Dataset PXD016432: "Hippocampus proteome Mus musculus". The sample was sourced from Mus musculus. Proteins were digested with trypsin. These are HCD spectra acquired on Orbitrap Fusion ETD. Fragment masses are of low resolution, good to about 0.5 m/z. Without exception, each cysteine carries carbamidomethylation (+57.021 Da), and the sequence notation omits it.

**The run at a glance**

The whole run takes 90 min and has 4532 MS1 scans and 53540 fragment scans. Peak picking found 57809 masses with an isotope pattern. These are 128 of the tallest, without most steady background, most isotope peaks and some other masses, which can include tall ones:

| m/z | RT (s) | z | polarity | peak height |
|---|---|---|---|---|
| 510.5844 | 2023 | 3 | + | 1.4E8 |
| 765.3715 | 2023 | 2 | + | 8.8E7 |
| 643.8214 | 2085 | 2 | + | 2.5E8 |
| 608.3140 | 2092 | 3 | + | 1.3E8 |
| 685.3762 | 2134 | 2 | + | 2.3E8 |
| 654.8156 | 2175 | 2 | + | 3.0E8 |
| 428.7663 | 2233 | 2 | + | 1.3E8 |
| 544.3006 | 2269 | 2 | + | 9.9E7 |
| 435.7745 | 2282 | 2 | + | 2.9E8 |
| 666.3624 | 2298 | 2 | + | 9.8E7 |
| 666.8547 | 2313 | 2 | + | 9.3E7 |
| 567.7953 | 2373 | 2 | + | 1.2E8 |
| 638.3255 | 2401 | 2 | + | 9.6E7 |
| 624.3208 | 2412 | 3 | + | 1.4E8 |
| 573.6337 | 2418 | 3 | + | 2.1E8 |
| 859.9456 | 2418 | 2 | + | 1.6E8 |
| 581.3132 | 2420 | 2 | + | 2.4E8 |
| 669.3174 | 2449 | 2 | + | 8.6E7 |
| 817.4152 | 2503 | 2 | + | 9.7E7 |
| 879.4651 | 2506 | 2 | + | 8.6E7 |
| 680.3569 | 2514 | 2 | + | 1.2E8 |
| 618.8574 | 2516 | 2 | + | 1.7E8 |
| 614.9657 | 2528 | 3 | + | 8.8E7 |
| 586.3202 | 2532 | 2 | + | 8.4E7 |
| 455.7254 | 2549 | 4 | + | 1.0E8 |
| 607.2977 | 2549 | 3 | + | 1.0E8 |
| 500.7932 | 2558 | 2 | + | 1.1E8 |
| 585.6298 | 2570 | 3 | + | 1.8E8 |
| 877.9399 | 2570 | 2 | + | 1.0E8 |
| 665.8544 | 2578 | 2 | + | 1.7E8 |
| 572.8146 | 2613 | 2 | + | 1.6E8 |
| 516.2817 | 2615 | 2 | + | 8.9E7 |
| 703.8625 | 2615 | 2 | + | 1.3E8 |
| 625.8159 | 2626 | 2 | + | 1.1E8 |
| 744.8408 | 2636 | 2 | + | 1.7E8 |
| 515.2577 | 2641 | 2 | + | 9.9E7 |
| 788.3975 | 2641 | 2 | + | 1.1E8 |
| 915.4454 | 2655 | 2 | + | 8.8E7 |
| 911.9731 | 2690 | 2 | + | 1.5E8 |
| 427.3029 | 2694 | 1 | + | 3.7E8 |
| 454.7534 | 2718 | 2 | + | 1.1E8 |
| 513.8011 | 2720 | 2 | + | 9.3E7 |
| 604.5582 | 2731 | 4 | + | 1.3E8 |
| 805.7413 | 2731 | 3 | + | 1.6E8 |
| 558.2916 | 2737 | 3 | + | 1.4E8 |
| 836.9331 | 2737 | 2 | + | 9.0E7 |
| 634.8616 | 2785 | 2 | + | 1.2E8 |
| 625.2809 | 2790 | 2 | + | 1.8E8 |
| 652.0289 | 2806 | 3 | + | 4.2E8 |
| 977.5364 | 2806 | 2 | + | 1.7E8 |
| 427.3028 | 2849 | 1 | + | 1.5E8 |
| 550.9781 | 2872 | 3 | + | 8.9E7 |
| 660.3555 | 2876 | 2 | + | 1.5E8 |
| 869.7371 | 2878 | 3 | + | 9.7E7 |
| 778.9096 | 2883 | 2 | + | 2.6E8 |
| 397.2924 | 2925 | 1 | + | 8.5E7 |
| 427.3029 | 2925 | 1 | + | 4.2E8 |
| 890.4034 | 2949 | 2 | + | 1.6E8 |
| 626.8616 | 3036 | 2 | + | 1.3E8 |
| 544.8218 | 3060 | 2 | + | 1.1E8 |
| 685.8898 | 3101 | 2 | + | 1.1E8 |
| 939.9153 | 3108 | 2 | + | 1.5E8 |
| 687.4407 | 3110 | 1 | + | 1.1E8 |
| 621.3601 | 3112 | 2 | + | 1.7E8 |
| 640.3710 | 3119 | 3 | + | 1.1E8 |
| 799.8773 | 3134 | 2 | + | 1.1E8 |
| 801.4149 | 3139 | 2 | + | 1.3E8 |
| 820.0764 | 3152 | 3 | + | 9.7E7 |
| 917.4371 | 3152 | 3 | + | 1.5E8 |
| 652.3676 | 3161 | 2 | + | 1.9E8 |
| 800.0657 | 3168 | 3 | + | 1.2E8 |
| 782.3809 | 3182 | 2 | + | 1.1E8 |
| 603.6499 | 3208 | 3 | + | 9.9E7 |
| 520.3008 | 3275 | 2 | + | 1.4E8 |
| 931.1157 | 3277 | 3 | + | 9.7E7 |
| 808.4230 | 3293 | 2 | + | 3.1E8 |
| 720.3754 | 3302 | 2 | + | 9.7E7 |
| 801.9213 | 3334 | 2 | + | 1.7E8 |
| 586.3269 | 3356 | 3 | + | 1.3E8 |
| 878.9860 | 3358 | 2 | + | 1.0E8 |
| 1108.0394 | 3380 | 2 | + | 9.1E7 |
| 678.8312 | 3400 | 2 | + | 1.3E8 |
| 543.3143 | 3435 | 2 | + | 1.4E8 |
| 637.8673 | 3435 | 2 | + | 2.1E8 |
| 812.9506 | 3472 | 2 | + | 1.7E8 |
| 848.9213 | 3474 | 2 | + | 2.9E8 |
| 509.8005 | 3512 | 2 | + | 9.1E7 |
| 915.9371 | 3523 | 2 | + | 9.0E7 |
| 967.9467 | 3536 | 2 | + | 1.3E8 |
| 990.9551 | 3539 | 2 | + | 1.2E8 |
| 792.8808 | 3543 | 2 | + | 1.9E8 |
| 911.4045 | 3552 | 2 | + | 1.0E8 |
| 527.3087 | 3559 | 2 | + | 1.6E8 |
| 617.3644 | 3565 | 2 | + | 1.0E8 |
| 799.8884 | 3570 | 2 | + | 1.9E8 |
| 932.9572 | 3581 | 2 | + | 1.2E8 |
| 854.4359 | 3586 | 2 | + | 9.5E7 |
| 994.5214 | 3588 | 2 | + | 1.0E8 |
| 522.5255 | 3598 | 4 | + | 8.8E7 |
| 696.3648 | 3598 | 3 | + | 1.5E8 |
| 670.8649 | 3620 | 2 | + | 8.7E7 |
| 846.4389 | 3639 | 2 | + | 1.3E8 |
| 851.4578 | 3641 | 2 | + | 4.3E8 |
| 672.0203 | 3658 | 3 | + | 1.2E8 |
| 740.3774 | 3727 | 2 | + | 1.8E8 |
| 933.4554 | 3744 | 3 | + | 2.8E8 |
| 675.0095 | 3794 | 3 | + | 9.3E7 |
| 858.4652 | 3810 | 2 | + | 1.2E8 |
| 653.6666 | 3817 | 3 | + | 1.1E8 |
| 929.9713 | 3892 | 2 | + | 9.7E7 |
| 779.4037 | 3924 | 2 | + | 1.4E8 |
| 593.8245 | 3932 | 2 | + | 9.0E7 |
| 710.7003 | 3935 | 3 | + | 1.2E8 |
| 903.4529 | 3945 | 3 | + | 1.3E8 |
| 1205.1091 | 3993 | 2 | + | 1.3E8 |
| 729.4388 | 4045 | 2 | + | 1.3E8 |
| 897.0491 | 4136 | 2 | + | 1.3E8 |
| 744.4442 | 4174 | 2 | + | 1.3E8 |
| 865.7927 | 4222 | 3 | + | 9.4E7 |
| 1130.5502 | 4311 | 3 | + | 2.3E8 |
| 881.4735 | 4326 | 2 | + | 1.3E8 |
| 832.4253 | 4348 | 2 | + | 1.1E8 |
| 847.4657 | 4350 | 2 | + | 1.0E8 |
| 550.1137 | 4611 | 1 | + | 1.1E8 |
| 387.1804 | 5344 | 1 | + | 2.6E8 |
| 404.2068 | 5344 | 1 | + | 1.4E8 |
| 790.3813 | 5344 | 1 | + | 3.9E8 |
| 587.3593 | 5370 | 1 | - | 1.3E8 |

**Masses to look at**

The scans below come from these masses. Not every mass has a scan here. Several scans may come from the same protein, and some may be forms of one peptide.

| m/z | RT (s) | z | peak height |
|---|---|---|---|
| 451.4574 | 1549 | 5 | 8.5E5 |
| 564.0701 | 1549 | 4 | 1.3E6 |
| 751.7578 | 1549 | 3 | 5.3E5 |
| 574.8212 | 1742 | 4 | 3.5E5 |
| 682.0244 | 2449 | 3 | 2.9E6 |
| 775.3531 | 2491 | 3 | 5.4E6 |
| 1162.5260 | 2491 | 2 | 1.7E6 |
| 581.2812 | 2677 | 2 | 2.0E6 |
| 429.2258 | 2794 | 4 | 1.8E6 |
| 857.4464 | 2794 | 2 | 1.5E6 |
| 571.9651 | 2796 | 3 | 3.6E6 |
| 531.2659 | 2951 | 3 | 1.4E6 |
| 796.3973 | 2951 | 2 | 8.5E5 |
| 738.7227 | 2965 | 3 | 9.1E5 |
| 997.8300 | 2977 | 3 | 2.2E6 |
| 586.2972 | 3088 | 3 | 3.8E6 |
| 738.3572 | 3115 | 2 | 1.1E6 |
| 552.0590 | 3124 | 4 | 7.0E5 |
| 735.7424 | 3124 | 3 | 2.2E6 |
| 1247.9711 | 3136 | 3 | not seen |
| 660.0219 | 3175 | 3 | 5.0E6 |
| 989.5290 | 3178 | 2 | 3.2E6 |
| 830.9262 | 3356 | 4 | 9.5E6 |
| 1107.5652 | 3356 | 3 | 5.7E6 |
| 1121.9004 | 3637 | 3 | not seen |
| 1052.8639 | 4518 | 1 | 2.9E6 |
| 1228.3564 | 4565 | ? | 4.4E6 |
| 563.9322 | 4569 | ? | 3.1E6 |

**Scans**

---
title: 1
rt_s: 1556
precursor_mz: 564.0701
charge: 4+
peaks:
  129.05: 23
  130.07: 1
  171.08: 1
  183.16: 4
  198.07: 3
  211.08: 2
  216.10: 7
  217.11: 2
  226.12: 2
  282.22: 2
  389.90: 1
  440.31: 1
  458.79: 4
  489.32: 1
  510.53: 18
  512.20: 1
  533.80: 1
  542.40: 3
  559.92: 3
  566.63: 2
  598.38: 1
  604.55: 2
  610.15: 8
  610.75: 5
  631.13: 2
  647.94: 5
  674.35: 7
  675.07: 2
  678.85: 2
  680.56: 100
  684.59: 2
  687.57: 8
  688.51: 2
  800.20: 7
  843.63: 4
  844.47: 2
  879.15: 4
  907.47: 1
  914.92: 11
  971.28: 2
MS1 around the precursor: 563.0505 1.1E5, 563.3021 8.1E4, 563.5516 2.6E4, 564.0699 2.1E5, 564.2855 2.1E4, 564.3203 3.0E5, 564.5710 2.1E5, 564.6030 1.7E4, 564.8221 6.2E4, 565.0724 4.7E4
Hits:
1) SKPLAASPKPGALKESSDKVSR | 0.99
Interpreted peaks:
mz,ion
198.07,b2-18
216.10,b2
458.79,y13^3
647.94,y19^3
687.57,y13^2
800.20,y15^2
843.63,y16^2
879.15,y17^2
914.92,y18^2

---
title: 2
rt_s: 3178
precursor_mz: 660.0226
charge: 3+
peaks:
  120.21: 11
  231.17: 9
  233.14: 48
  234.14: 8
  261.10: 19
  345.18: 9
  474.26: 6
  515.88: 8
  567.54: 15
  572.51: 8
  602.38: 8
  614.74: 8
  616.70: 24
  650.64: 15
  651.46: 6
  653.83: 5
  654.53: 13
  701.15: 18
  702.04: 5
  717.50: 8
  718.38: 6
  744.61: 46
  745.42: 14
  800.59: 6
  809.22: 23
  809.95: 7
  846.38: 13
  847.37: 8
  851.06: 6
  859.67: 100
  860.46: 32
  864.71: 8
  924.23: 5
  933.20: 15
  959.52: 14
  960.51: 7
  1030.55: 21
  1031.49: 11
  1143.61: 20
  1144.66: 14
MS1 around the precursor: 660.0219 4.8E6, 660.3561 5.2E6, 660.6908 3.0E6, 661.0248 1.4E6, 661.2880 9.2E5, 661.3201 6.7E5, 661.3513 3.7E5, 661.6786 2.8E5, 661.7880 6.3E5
Hits:
1) LFTESTGVLALEDKELGR | 0.99
Interpreted peaks:
mz,ion
120.21,immonium F
233.14,a2
261.10,b2
345.18,y3
474.26,y4
515.88,y9^2
572.51,y10^2
602.38,y5
650.64,y12^2
701.15,y13^2
717.50,y6
744.61,y14^2
809.22,y15^2
846.38,y7
847.37,y7+i
859.67,y16^2
933.20,y17^2
959.52,y8
960.51,y8+i
1030.55,y9
1031.49,y9+i
1143.61,y10
1144.66,y10+i

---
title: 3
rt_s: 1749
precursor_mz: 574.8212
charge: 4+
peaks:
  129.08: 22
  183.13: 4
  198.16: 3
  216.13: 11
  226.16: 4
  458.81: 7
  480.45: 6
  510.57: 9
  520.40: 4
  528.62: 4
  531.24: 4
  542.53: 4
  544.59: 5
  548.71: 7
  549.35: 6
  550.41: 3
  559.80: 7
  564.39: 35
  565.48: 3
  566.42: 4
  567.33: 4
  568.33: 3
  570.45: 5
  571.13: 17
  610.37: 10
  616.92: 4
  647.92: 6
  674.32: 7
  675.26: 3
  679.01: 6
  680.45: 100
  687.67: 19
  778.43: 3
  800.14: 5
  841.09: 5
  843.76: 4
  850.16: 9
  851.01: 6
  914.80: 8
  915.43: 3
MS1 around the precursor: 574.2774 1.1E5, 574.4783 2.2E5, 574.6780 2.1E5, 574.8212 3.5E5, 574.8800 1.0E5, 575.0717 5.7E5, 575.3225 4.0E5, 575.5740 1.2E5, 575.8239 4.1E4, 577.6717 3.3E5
Hits: unidentified

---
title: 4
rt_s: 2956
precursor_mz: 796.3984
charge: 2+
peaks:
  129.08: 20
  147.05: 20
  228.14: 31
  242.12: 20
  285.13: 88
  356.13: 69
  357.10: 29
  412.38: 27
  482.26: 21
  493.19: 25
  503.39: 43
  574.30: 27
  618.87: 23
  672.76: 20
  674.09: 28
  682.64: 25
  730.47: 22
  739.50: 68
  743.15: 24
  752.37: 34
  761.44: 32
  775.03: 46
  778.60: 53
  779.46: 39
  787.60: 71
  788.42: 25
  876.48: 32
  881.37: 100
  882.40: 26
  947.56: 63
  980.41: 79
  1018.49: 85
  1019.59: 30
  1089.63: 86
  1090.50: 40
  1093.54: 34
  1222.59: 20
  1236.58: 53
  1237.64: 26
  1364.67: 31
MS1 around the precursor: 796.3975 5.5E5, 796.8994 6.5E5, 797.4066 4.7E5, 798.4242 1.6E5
Hits:
1) (carb)-AIGAFAAADSFDHKK | 0.90
Interpreted peaks:
mz,ion
129.08,y1-18
147.05,y1
228.14,b2
285.13,b3
356.13,b4
412.38,y3
503.39,b5
574.30,b6
618.87,y11^2
674.09,y13-18^2
730.47,y14-18^2
739.50,y14^2
761.44,y6
787.60,parent-18^2
876.48,y7
947.56,y8
1018.49,y9
1019.59,y9+i
1089.63,y10
1090.50,y10+i
1236.58,y11
1237.64,y11+i
1364.67,y13

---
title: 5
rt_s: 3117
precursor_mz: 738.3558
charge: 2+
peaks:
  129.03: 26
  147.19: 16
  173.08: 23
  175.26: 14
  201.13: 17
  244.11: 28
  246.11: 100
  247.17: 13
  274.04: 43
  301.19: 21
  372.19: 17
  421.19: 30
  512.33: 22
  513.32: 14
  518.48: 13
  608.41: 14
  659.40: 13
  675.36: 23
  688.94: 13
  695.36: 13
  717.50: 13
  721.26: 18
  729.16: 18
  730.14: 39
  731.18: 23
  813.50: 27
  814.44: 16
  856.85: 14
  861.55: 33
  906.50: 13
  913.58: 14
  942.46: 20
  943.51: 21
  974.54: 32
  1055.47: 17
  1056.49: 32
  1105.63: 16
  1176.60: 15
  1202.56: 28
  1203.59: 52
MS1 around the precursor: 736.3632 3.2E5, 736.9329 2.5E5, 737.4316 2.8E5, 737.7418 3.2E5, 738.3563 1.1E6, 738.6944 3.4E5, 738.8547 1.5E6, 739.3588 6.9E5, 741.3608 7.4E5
Hits:
1) CIFLEWDHVEK | 0.98
Interpreted peaks:
mz,ion
129.03,y1-18
147.19,y1
246.11,a2
274.04,b2
421.19,b3
512.33,y4
729.16,parent-18^2
813.50,y6
814.44,y6+i
942.46,y7
1055.47,y8
1202.56,y9

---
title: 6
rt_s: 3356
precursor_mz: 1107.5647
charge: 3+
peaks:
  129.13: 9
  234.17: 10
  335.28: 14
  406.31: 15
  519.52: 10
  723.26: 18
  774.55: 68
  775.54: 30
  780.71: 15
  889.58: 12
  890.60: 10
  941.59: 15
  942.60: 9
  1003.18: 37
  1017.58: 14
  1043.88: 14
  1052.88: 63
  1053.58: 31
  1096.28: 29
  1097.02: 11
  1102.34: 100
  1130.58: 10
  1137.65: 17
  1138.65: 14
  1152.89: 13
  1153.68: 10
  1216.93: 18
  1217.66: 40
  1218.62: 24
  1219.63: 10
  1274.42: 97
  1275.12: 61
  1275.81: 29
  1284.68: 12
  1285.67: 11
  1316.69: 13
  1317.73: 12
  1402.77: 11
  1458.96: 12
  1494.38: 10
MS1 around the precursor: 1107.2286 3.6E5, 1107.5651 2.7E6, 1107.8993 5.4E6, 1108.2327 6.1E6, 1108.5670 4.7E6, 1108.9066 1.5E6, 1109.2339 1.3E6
Hits:
1) VSEGPRPFAPVFFQSDDKVSLQDPSALATSK | 0.99
Interpreted peaks:
mz,ion
129.13,y1-18
234.17,y2
335.28,y3
406.31,y4
774.55,y8
775.54,y8+i
780.71,y15^2 or b14^2
889.58,y9
941.59,b9
942.60,b9+i
1003.18,b18^2
1017.58,y10
1052.88,b19^2
1096.28,b20^2
1130.58,y11
1137.65,b11
1138.65,b11+i
1152.89,b21^2
1216.93,b22^2
1217.66,y12
1218.62,y12+i
1274.42,b23^2
1284.68,b12
1285.67,b12+i
1316.69,y13
1317.73,y13+i

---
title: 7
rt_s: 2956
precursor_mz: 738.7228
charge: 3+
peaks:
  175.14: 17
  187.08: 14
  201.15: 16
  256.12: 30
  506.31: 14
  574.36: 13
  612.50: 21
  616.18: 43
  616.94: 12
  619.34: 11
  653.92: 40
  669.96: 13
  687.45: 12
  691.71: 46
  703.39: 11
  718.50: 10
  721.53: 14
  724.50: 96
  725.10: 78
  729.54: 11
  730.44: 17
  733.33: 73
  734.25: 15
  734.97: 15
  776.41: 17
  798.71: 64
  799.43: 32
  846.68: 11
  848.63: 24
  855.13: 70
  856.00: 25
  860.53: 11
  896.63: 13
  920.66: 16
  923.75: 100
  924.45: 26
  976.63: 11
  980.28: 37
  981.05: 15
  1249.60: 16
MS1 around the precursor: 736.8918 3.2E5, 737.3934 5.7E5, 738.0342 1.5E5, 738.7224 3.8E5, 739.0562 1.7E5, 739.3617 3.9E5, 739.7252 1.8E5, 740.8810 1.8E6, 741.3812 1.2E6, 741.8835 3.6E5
Hits:
1) (carb)-VILHLKEDQTEYLEERR | 0.80
2) anything else | 0.20
Interpreted peaks:
mz,ion
175.14,y1
256.12,b2
506.31,b4
612.50,y9^2
616.18,y14^3
619.34,b5
653.92,y15^3
669.96,y10^2
691.71,y16^3
729.54,b6-18
730.44,b6-17
798.71,y12^2
855.13,y13^2
923.75,y14^2
976.63,y7-18
980.28,y15^2

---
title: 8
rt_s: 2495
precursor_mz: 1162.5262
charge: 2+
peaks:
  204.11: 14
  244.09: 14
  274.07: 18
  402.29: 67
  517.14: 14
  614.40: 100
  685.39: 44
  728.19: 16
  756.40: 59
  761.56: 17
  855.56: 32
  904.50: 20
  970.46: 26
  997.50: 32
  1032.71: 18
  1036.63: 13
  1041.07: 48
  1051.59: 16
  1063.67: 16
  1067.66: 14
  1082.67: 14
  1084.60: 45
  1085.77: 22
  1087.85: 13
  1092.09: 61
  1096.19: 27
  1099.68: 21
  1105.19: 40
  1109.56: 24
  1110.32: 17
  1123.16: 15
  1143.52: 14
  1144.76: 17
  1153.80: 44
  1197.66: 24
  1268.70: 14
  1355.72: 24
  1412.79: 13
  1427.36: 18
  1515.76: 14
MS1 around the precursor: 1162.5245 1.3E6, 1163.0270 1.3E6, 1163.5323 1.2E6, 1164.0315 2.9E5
Hits:
1) DQSGEYECSALNDVAAPDVRK | 0.99
Interpreted peaks:
mz,ion
244.09,b2
402.29,y3
517.14,b5
614.40,y5
685.39,y6
756.40,y7
855.56,y8
904.50,y16^2
970.46,y9
997.50,y18^2
1041.07,y19^2
1084.60,y10
1085.77,y10+i
1096.19,y20-18^2
1105.19,y20^2
1153.80,parent-18^2
1197.66,y11
1268.70,y12
1355.72,y13
1515.76,y14

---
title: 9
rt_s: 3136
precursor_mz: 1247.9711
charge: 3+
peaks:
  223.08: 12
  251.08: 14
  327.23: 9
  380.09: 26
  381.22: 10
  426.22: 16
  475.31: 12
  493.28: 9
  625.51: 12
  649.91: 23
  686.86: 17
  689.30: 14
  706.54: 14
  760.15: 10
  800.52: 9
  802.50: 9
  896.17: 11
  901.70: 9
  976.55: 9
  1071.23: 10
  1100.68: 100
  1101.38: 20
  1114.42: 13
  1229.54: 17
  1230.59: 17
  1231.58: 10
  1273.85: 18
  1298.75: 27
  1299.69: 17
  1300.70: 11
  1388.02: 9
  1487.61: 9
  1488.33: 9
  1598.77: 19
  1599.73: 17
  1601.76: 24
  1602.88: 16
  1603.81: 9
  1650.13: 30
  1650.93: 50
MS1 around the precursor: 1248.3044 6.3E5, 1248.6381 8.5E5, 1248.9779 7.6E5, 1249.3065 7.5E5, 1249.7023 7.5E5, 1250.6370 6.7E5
Hits:
1) GLSSVPEVAEVEPTTKADQGLDFAATKAEPSQLDIK | 0.60
2) anything else | 0.40
Interpreted peaks:
mz,ion
327.23,b4-18
426.22,b5-18
760.15,y14^2
800.52,y7
1100.68,y31^3
1229.54,y11
1298.75,b26-18^2
1487.61,y28^2
1601.76,y30^2
1650.13,y31^2

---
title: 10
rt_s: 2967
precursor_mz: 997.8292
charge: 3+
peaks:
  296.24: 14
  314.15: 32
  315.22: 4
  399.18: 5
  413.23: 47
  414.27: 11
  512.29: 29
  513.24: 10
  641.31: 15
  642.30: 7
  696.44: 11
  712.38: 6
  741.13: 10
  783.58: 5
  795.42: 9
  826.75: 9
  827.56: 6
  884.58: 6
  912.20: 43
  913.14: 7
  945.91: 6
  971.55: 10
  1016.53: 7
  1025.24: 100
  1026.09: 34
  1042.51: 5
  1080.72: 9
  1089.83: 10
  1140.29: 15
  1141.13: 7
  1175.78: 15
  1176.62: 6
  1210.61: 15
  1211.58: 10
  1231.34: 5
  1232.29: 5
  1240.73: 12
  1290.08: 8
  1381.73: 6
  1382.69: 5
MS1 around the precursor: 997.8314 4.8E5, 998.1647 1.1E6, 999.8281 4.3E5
Hits:
1) (carb)-ATVVVEATEPEPSGSIGNPAASTSPSLSHR | 0.85
2) anything else | 0.15
Interpreted peaks:
mz,ion
315.22,b3
399.18,y3
512.29,y4
696.44,y6
884.58,y8
912.20,y19^2
971.55,y9
1025.24,y21^2
1042.51,y10
1080.72,y22-18^2
1089.83,y22^2
1140.29,y23^2
1175.78,y24^2
1210.61,y12
1211.58,y12+i
1240.73,b26^2
1290.08,y26^2
1381.73,y14

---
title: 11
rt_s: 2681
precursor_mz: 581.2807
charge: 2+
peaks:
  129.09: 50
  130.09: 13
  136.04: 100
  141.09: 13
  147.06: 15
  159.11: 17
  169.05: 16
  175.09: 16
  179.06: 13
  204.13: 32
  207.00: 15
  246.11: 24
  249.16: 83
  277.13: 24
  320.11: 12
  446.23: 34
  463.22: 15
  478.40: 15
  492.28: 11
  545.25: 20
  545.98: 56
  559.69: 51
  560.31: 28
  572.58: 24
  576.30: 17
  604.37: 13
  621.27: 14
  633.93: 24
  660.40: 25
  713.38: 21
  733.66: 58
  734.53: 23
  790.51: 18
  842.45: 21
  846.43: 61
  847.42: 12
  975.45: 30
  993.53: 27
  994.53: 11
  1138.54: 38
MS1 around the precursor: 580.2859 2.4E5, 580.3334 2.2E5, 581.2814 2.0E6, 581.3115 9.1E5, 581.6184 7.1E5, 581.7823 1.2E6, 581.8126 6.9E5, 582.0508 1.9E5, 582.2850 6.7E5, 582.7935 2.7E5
Hits:
1) (carb)-YLEHLSGDGK | 0.85
2) anything else | 0.15
Interpreted peaks:
mz,ion
129.09,y1-18
136.04,immonium Y
147.06,y1
179.06,a1
204.13,y2
207.00,b1
320.11,b2
463.22,y5
478.40,y9^2
572.58,parent-18^2
576.30,y6
713.38,y7
842.45,y8

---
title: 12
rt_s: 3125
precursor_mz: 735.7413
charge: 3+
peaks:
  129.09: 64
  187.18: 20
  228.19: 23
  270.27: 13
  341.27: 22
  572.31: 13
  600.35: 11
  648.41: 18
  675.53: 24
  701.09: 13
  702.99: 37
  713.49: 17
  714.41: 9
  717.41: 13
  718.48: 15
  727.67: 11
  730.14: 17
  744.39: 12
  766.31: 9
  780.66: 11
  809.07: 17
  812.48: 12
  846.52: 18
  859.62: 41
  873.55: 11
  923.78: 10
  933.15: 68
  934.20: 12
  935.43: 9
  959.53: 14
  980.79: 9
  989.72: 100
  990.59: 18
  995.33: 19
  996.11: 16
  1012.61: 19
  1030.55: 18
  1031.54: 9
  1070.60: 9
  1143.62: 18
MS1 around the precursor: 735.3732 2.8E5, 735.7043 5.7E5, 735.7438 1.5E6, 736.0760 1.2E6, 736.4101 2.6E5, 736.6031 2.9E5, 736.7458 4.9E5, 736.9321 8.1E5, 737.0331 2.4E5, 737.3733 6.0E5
Compared with scan 2, this peptide measures about 227.16 Da heavier. The peaks in common include that scan's y8, y9, y10, y13^2, y14^2, y15^2, y16^2 and y17^2.
Hits:
1) VKLFTESTGVLALEDKELGR | 0.99
Interpreted peaks:
mz,ion
228.19,b2
341.27,b3
572.31,y10^2 or b5-17
701.09,y13^2
702.99,y19^3
717.41,y6
718.48,b6
730.14,parent-18^3
744.39,y14^2
809.07,y15^2
846.52,y7
859.62,y16^2
933.15,y17^2
959.53,y8
989.72,y18^2
1012.61,y9-18
1030.55,y9
1031.54,y9+i
1143.62,y10

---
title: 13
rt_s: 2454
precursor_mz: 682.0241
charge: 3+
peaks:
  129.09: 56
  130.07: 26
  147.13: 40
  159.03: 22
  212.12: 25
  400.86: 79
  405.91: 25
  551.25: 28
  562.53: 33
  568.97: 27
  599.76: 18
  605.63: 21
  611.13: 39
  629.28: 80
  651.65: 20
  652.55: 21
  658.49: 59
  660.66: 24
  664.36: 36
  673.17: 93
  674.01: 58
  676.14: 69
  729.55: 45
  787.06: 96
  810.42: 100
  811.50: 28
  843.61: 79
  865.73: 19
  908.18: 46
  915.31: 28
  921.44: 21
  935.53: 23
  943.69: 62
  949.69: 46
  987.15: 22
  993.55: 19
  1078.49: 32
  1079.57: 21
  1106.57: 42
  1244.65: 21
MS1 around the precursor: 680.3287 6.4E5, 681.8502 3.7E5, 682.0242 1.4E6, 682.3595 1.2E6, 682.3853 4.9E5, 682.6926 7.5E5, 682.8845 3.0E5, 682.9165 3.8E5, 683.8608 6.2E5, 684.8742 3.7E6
Hits:
1) ASAELDIKDVSDERLSPAK | 0.99
Interpreted peaks:
mz,ion
129.09,y1-18
147.13,y1
159.03,b2
212.12,b3-18
400.86,y7^2
551.25,y10^2
599.76,y11-18^2 or y16-18^3
605.63,y16^3
652.55,y18-18^3
658.49,y18^3
673.17,y12^2
676.14,parent-18^3
729.55,y13^2
787.06,y14^2
810.42,b8-18
811.50,b8-18+i
843.61,y15^2
865.73,b16^2
908.18,y16^2
915.31,y8
943.69,y17^2
949.69,b18^2
987.15,y18^2
1244.65,b12

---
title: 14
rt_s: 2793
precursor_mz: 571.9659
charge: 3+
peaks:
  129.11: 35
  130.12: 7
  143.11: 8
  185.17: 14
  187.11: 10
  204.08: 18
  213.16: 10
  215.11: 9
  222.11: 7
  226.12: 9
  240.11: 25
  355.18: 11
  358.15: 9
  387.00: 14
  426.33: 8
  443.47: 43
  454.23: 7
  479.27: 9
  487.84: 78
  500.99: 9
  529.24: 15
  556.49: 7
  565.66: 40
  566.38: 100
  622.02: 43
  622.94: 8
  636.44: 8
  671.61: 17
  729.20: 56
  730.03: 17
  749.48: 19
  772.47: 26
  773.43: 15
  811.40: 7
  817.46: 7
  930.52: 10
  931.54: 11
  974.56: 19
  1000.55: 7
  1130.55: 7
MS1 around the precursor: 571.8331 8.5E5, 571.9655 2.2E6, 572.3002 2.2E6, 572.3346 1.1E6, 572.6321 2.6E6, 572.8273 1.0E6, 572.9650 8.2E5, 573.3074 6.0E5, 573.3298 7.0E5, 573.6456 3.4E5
Hits:
1) EKDVLEDIPRWEGK | 0.99
Interpreted peaks:
mz,ion
129.11,y1-18
187.11,b3^2 or y2-17
204.08,y2
240.11,b2-18
355.18,b3-18
358.15,b6^2
387.00,y6^2
443.47,y7^2
454.23,b4-18
500.99,y8^2
529.24,y13^3
556.49,y9-18^2
565.66,y9^2
566.38,parent-18^3
622.02,y10^2
671.61,y11^2
729.20,y12^2
772.47,y6
773.43,y6+i
811.40,b7-18
1000.55,y8

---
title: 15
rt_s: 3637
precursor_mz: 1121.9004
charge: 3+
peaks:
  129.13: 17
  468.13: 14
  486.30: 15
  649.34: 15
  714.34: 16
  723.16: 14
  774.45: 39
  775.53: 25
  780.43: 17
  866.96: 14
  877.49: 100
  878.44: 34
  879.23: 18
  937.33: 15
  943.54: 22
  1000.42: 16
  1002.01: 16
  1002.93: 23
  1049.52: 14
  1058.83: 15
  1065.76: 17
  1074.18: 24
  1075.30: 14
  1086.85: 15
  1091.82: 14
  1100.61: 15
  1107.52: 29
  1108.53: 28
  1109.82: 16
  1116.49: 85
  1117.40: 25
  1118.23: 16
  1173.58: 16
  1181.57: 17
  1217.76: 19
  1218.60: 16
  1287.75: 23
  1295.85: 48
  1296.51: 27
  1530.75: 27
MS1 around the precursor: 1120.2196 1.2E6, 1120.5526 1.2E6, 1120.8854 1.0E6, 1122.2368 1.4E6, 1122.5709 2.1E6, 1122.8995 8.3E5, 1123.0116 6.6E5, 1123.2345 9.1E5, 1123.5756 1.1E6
Hits: no peptide assigned

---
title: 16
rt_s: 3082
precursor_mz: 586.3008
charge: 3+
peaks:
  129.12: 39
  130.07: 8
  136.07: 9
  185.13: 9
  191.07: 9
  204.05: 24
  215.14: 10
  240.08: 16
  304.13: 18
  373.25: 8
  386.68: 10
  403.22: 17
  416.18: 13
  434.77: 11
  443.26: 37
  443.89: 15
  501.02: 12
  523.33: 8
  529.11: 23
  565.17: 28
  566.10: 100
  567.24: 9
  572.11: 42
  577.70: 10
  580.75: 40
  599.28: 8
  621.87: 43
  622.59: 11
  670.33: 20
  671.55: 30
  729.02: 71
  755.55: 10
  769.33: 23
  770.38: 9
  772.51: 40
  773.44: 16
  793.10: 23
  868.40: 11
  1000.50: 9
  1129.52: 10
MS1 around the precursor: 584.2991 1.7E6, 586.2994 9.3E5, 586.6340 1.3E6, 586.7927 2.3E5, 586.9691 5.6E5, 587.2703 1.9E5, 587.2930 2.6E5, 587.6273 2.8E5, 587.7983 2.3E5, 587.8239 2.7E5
Relative to scan 14, this peptide measures about 43.00 Da heavier. Shared peaks include scan 14's y7^2, y8, y8^2, y9^2, y10^2, y11^2, y12^2 and y13^3.
Hits:
1) (carb)-EKDVLEDIPRWEGK | 0.65
2) EK(carb)DVLEDIPRWEGK | 0.20
3) anything else | 0.15
The peaks do not settle the modification site.
Interpreted peaks under the best match:
mz,ion
129.12,y1-18
204.05,y2
386.68,y6^2
416.18,b3
443.26,y7^2
501.02,y8^2
529.11,y13^3
565.17,y9^2
580.75,parent-18^3
621.87,y10^2
671.55,y11^2
729.02,y12^2
772.51,y6
773.44,y6+i
793.10,y13^2
1000.50,y8
1129.52,y9

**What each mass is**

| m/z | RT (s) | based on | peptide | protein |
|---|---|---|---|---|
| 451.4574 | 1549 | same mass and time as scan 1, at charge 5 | SKPLAASPKPGALKESSDKVSR | Map1b |
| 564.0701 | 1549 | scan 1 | SKPLAASPKPGALKESSDKVSR | Map1b |
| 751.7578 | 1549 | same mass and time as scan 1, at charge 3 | SKPLAASPKPGALKESSDKVSR | Map1b |
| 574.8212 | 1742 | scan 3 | unknown | - |
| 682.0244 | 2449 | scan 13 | ASAELDIKDVSDERLSPAK | Map1b |
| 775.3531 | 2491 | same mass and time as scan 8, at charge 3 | DQSGEYECSALNDVAAPDVRK | Opcml |
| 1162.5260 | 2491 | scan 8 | DQSGEYECSALNDVAAPDVRK | Opcml |
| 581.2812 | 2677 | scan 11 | (carb)-YLEHLSGDGK | Pfkp |
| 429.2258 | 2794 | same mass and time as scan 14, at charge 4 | EKDVLEDIPRWEGK | Map2 |
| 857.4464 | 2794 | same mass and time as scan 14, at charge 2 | EKDVLEDIPRWEGK | Map2 |
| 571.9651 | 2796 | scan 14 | EKDVLEDIPRWEGK | Map2 |
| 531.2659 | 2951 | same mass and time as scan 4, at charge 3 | (carb)-AIGAFAAADSFDHKK | Pvalb |
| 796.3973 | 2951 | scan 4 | (carb)-AIGAFAAADSFDHKK | Pvalb |
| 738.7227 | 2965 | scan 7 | (carb)-VILHLKEDQTEYLEERR (uncertain) | Hsp90aa1 (or a close relative), if the peptide is right |
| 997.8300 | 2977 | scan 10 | (carb)-ATVVVEATEPEPSGSIGNPAASTSPSLSHR | Map1b |
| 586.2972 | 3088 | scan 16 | (carb)-EKDVLEDIPRWEGK (site uncertain) | Map2 |
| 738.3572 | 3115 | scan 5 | CIFLEWDHVEK | Lgi1 |
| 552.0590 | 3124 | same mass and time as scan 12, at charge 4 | VKLFTESTGVLALEDKELGR | Cadps (or a close relative) |
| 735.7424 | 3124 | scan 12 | VKLFTESTGVLALEDKELGR | Cadps (or a close relative) |
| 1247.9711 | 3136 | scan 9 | GLSSVPEVAEVEPTTKADQGLDFAATKAEPSQLDIK (uncertain) | Map2, if the peptide is right |
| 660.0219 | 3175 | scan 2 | LFTESTGVLALEDKELGR | Cadps (or a close relative) |
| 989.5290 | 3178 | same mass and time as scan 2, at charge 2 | LFTESTGVLALEDKELGR | Cadps (or a close relative) |
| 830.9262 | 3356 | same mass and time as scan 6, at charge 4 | VSEGPRPFAPVFFQSDDKVSLQDPSALATSK | Map2 |
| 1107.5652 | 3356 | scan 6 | VSEGPRPFAPVFFQSDDKVSLQDPSALATSK | Map2 |
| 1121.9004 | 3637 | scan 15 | unknown | - |
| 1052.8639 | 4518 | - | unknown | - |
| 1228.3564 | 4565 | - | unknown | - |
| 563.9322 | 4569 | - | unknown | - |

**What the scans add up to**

- Scans 1, 10 and 13: 3 peptides of Microtubule-associated protein 1B (Map1b, P14873). These scans cover residues 2-31, 1232-1250 and 2261-2282 of its 2464 residues.
- Scans 2 and 12: 2 peptides of Calcium-dependent secretion activator 1 (Cadps, Q80TJ1). These scans cover residues 458-477 of its 1355 residues. Each could also come from a close relative.
- Scans 6, 14 and 16: 2 peptides of Microtubule-associated protein 2 (Map2, P20357). These scans cover residues 292-305 and 332-362 of its 1828 residues. Scan 9 may belong here too.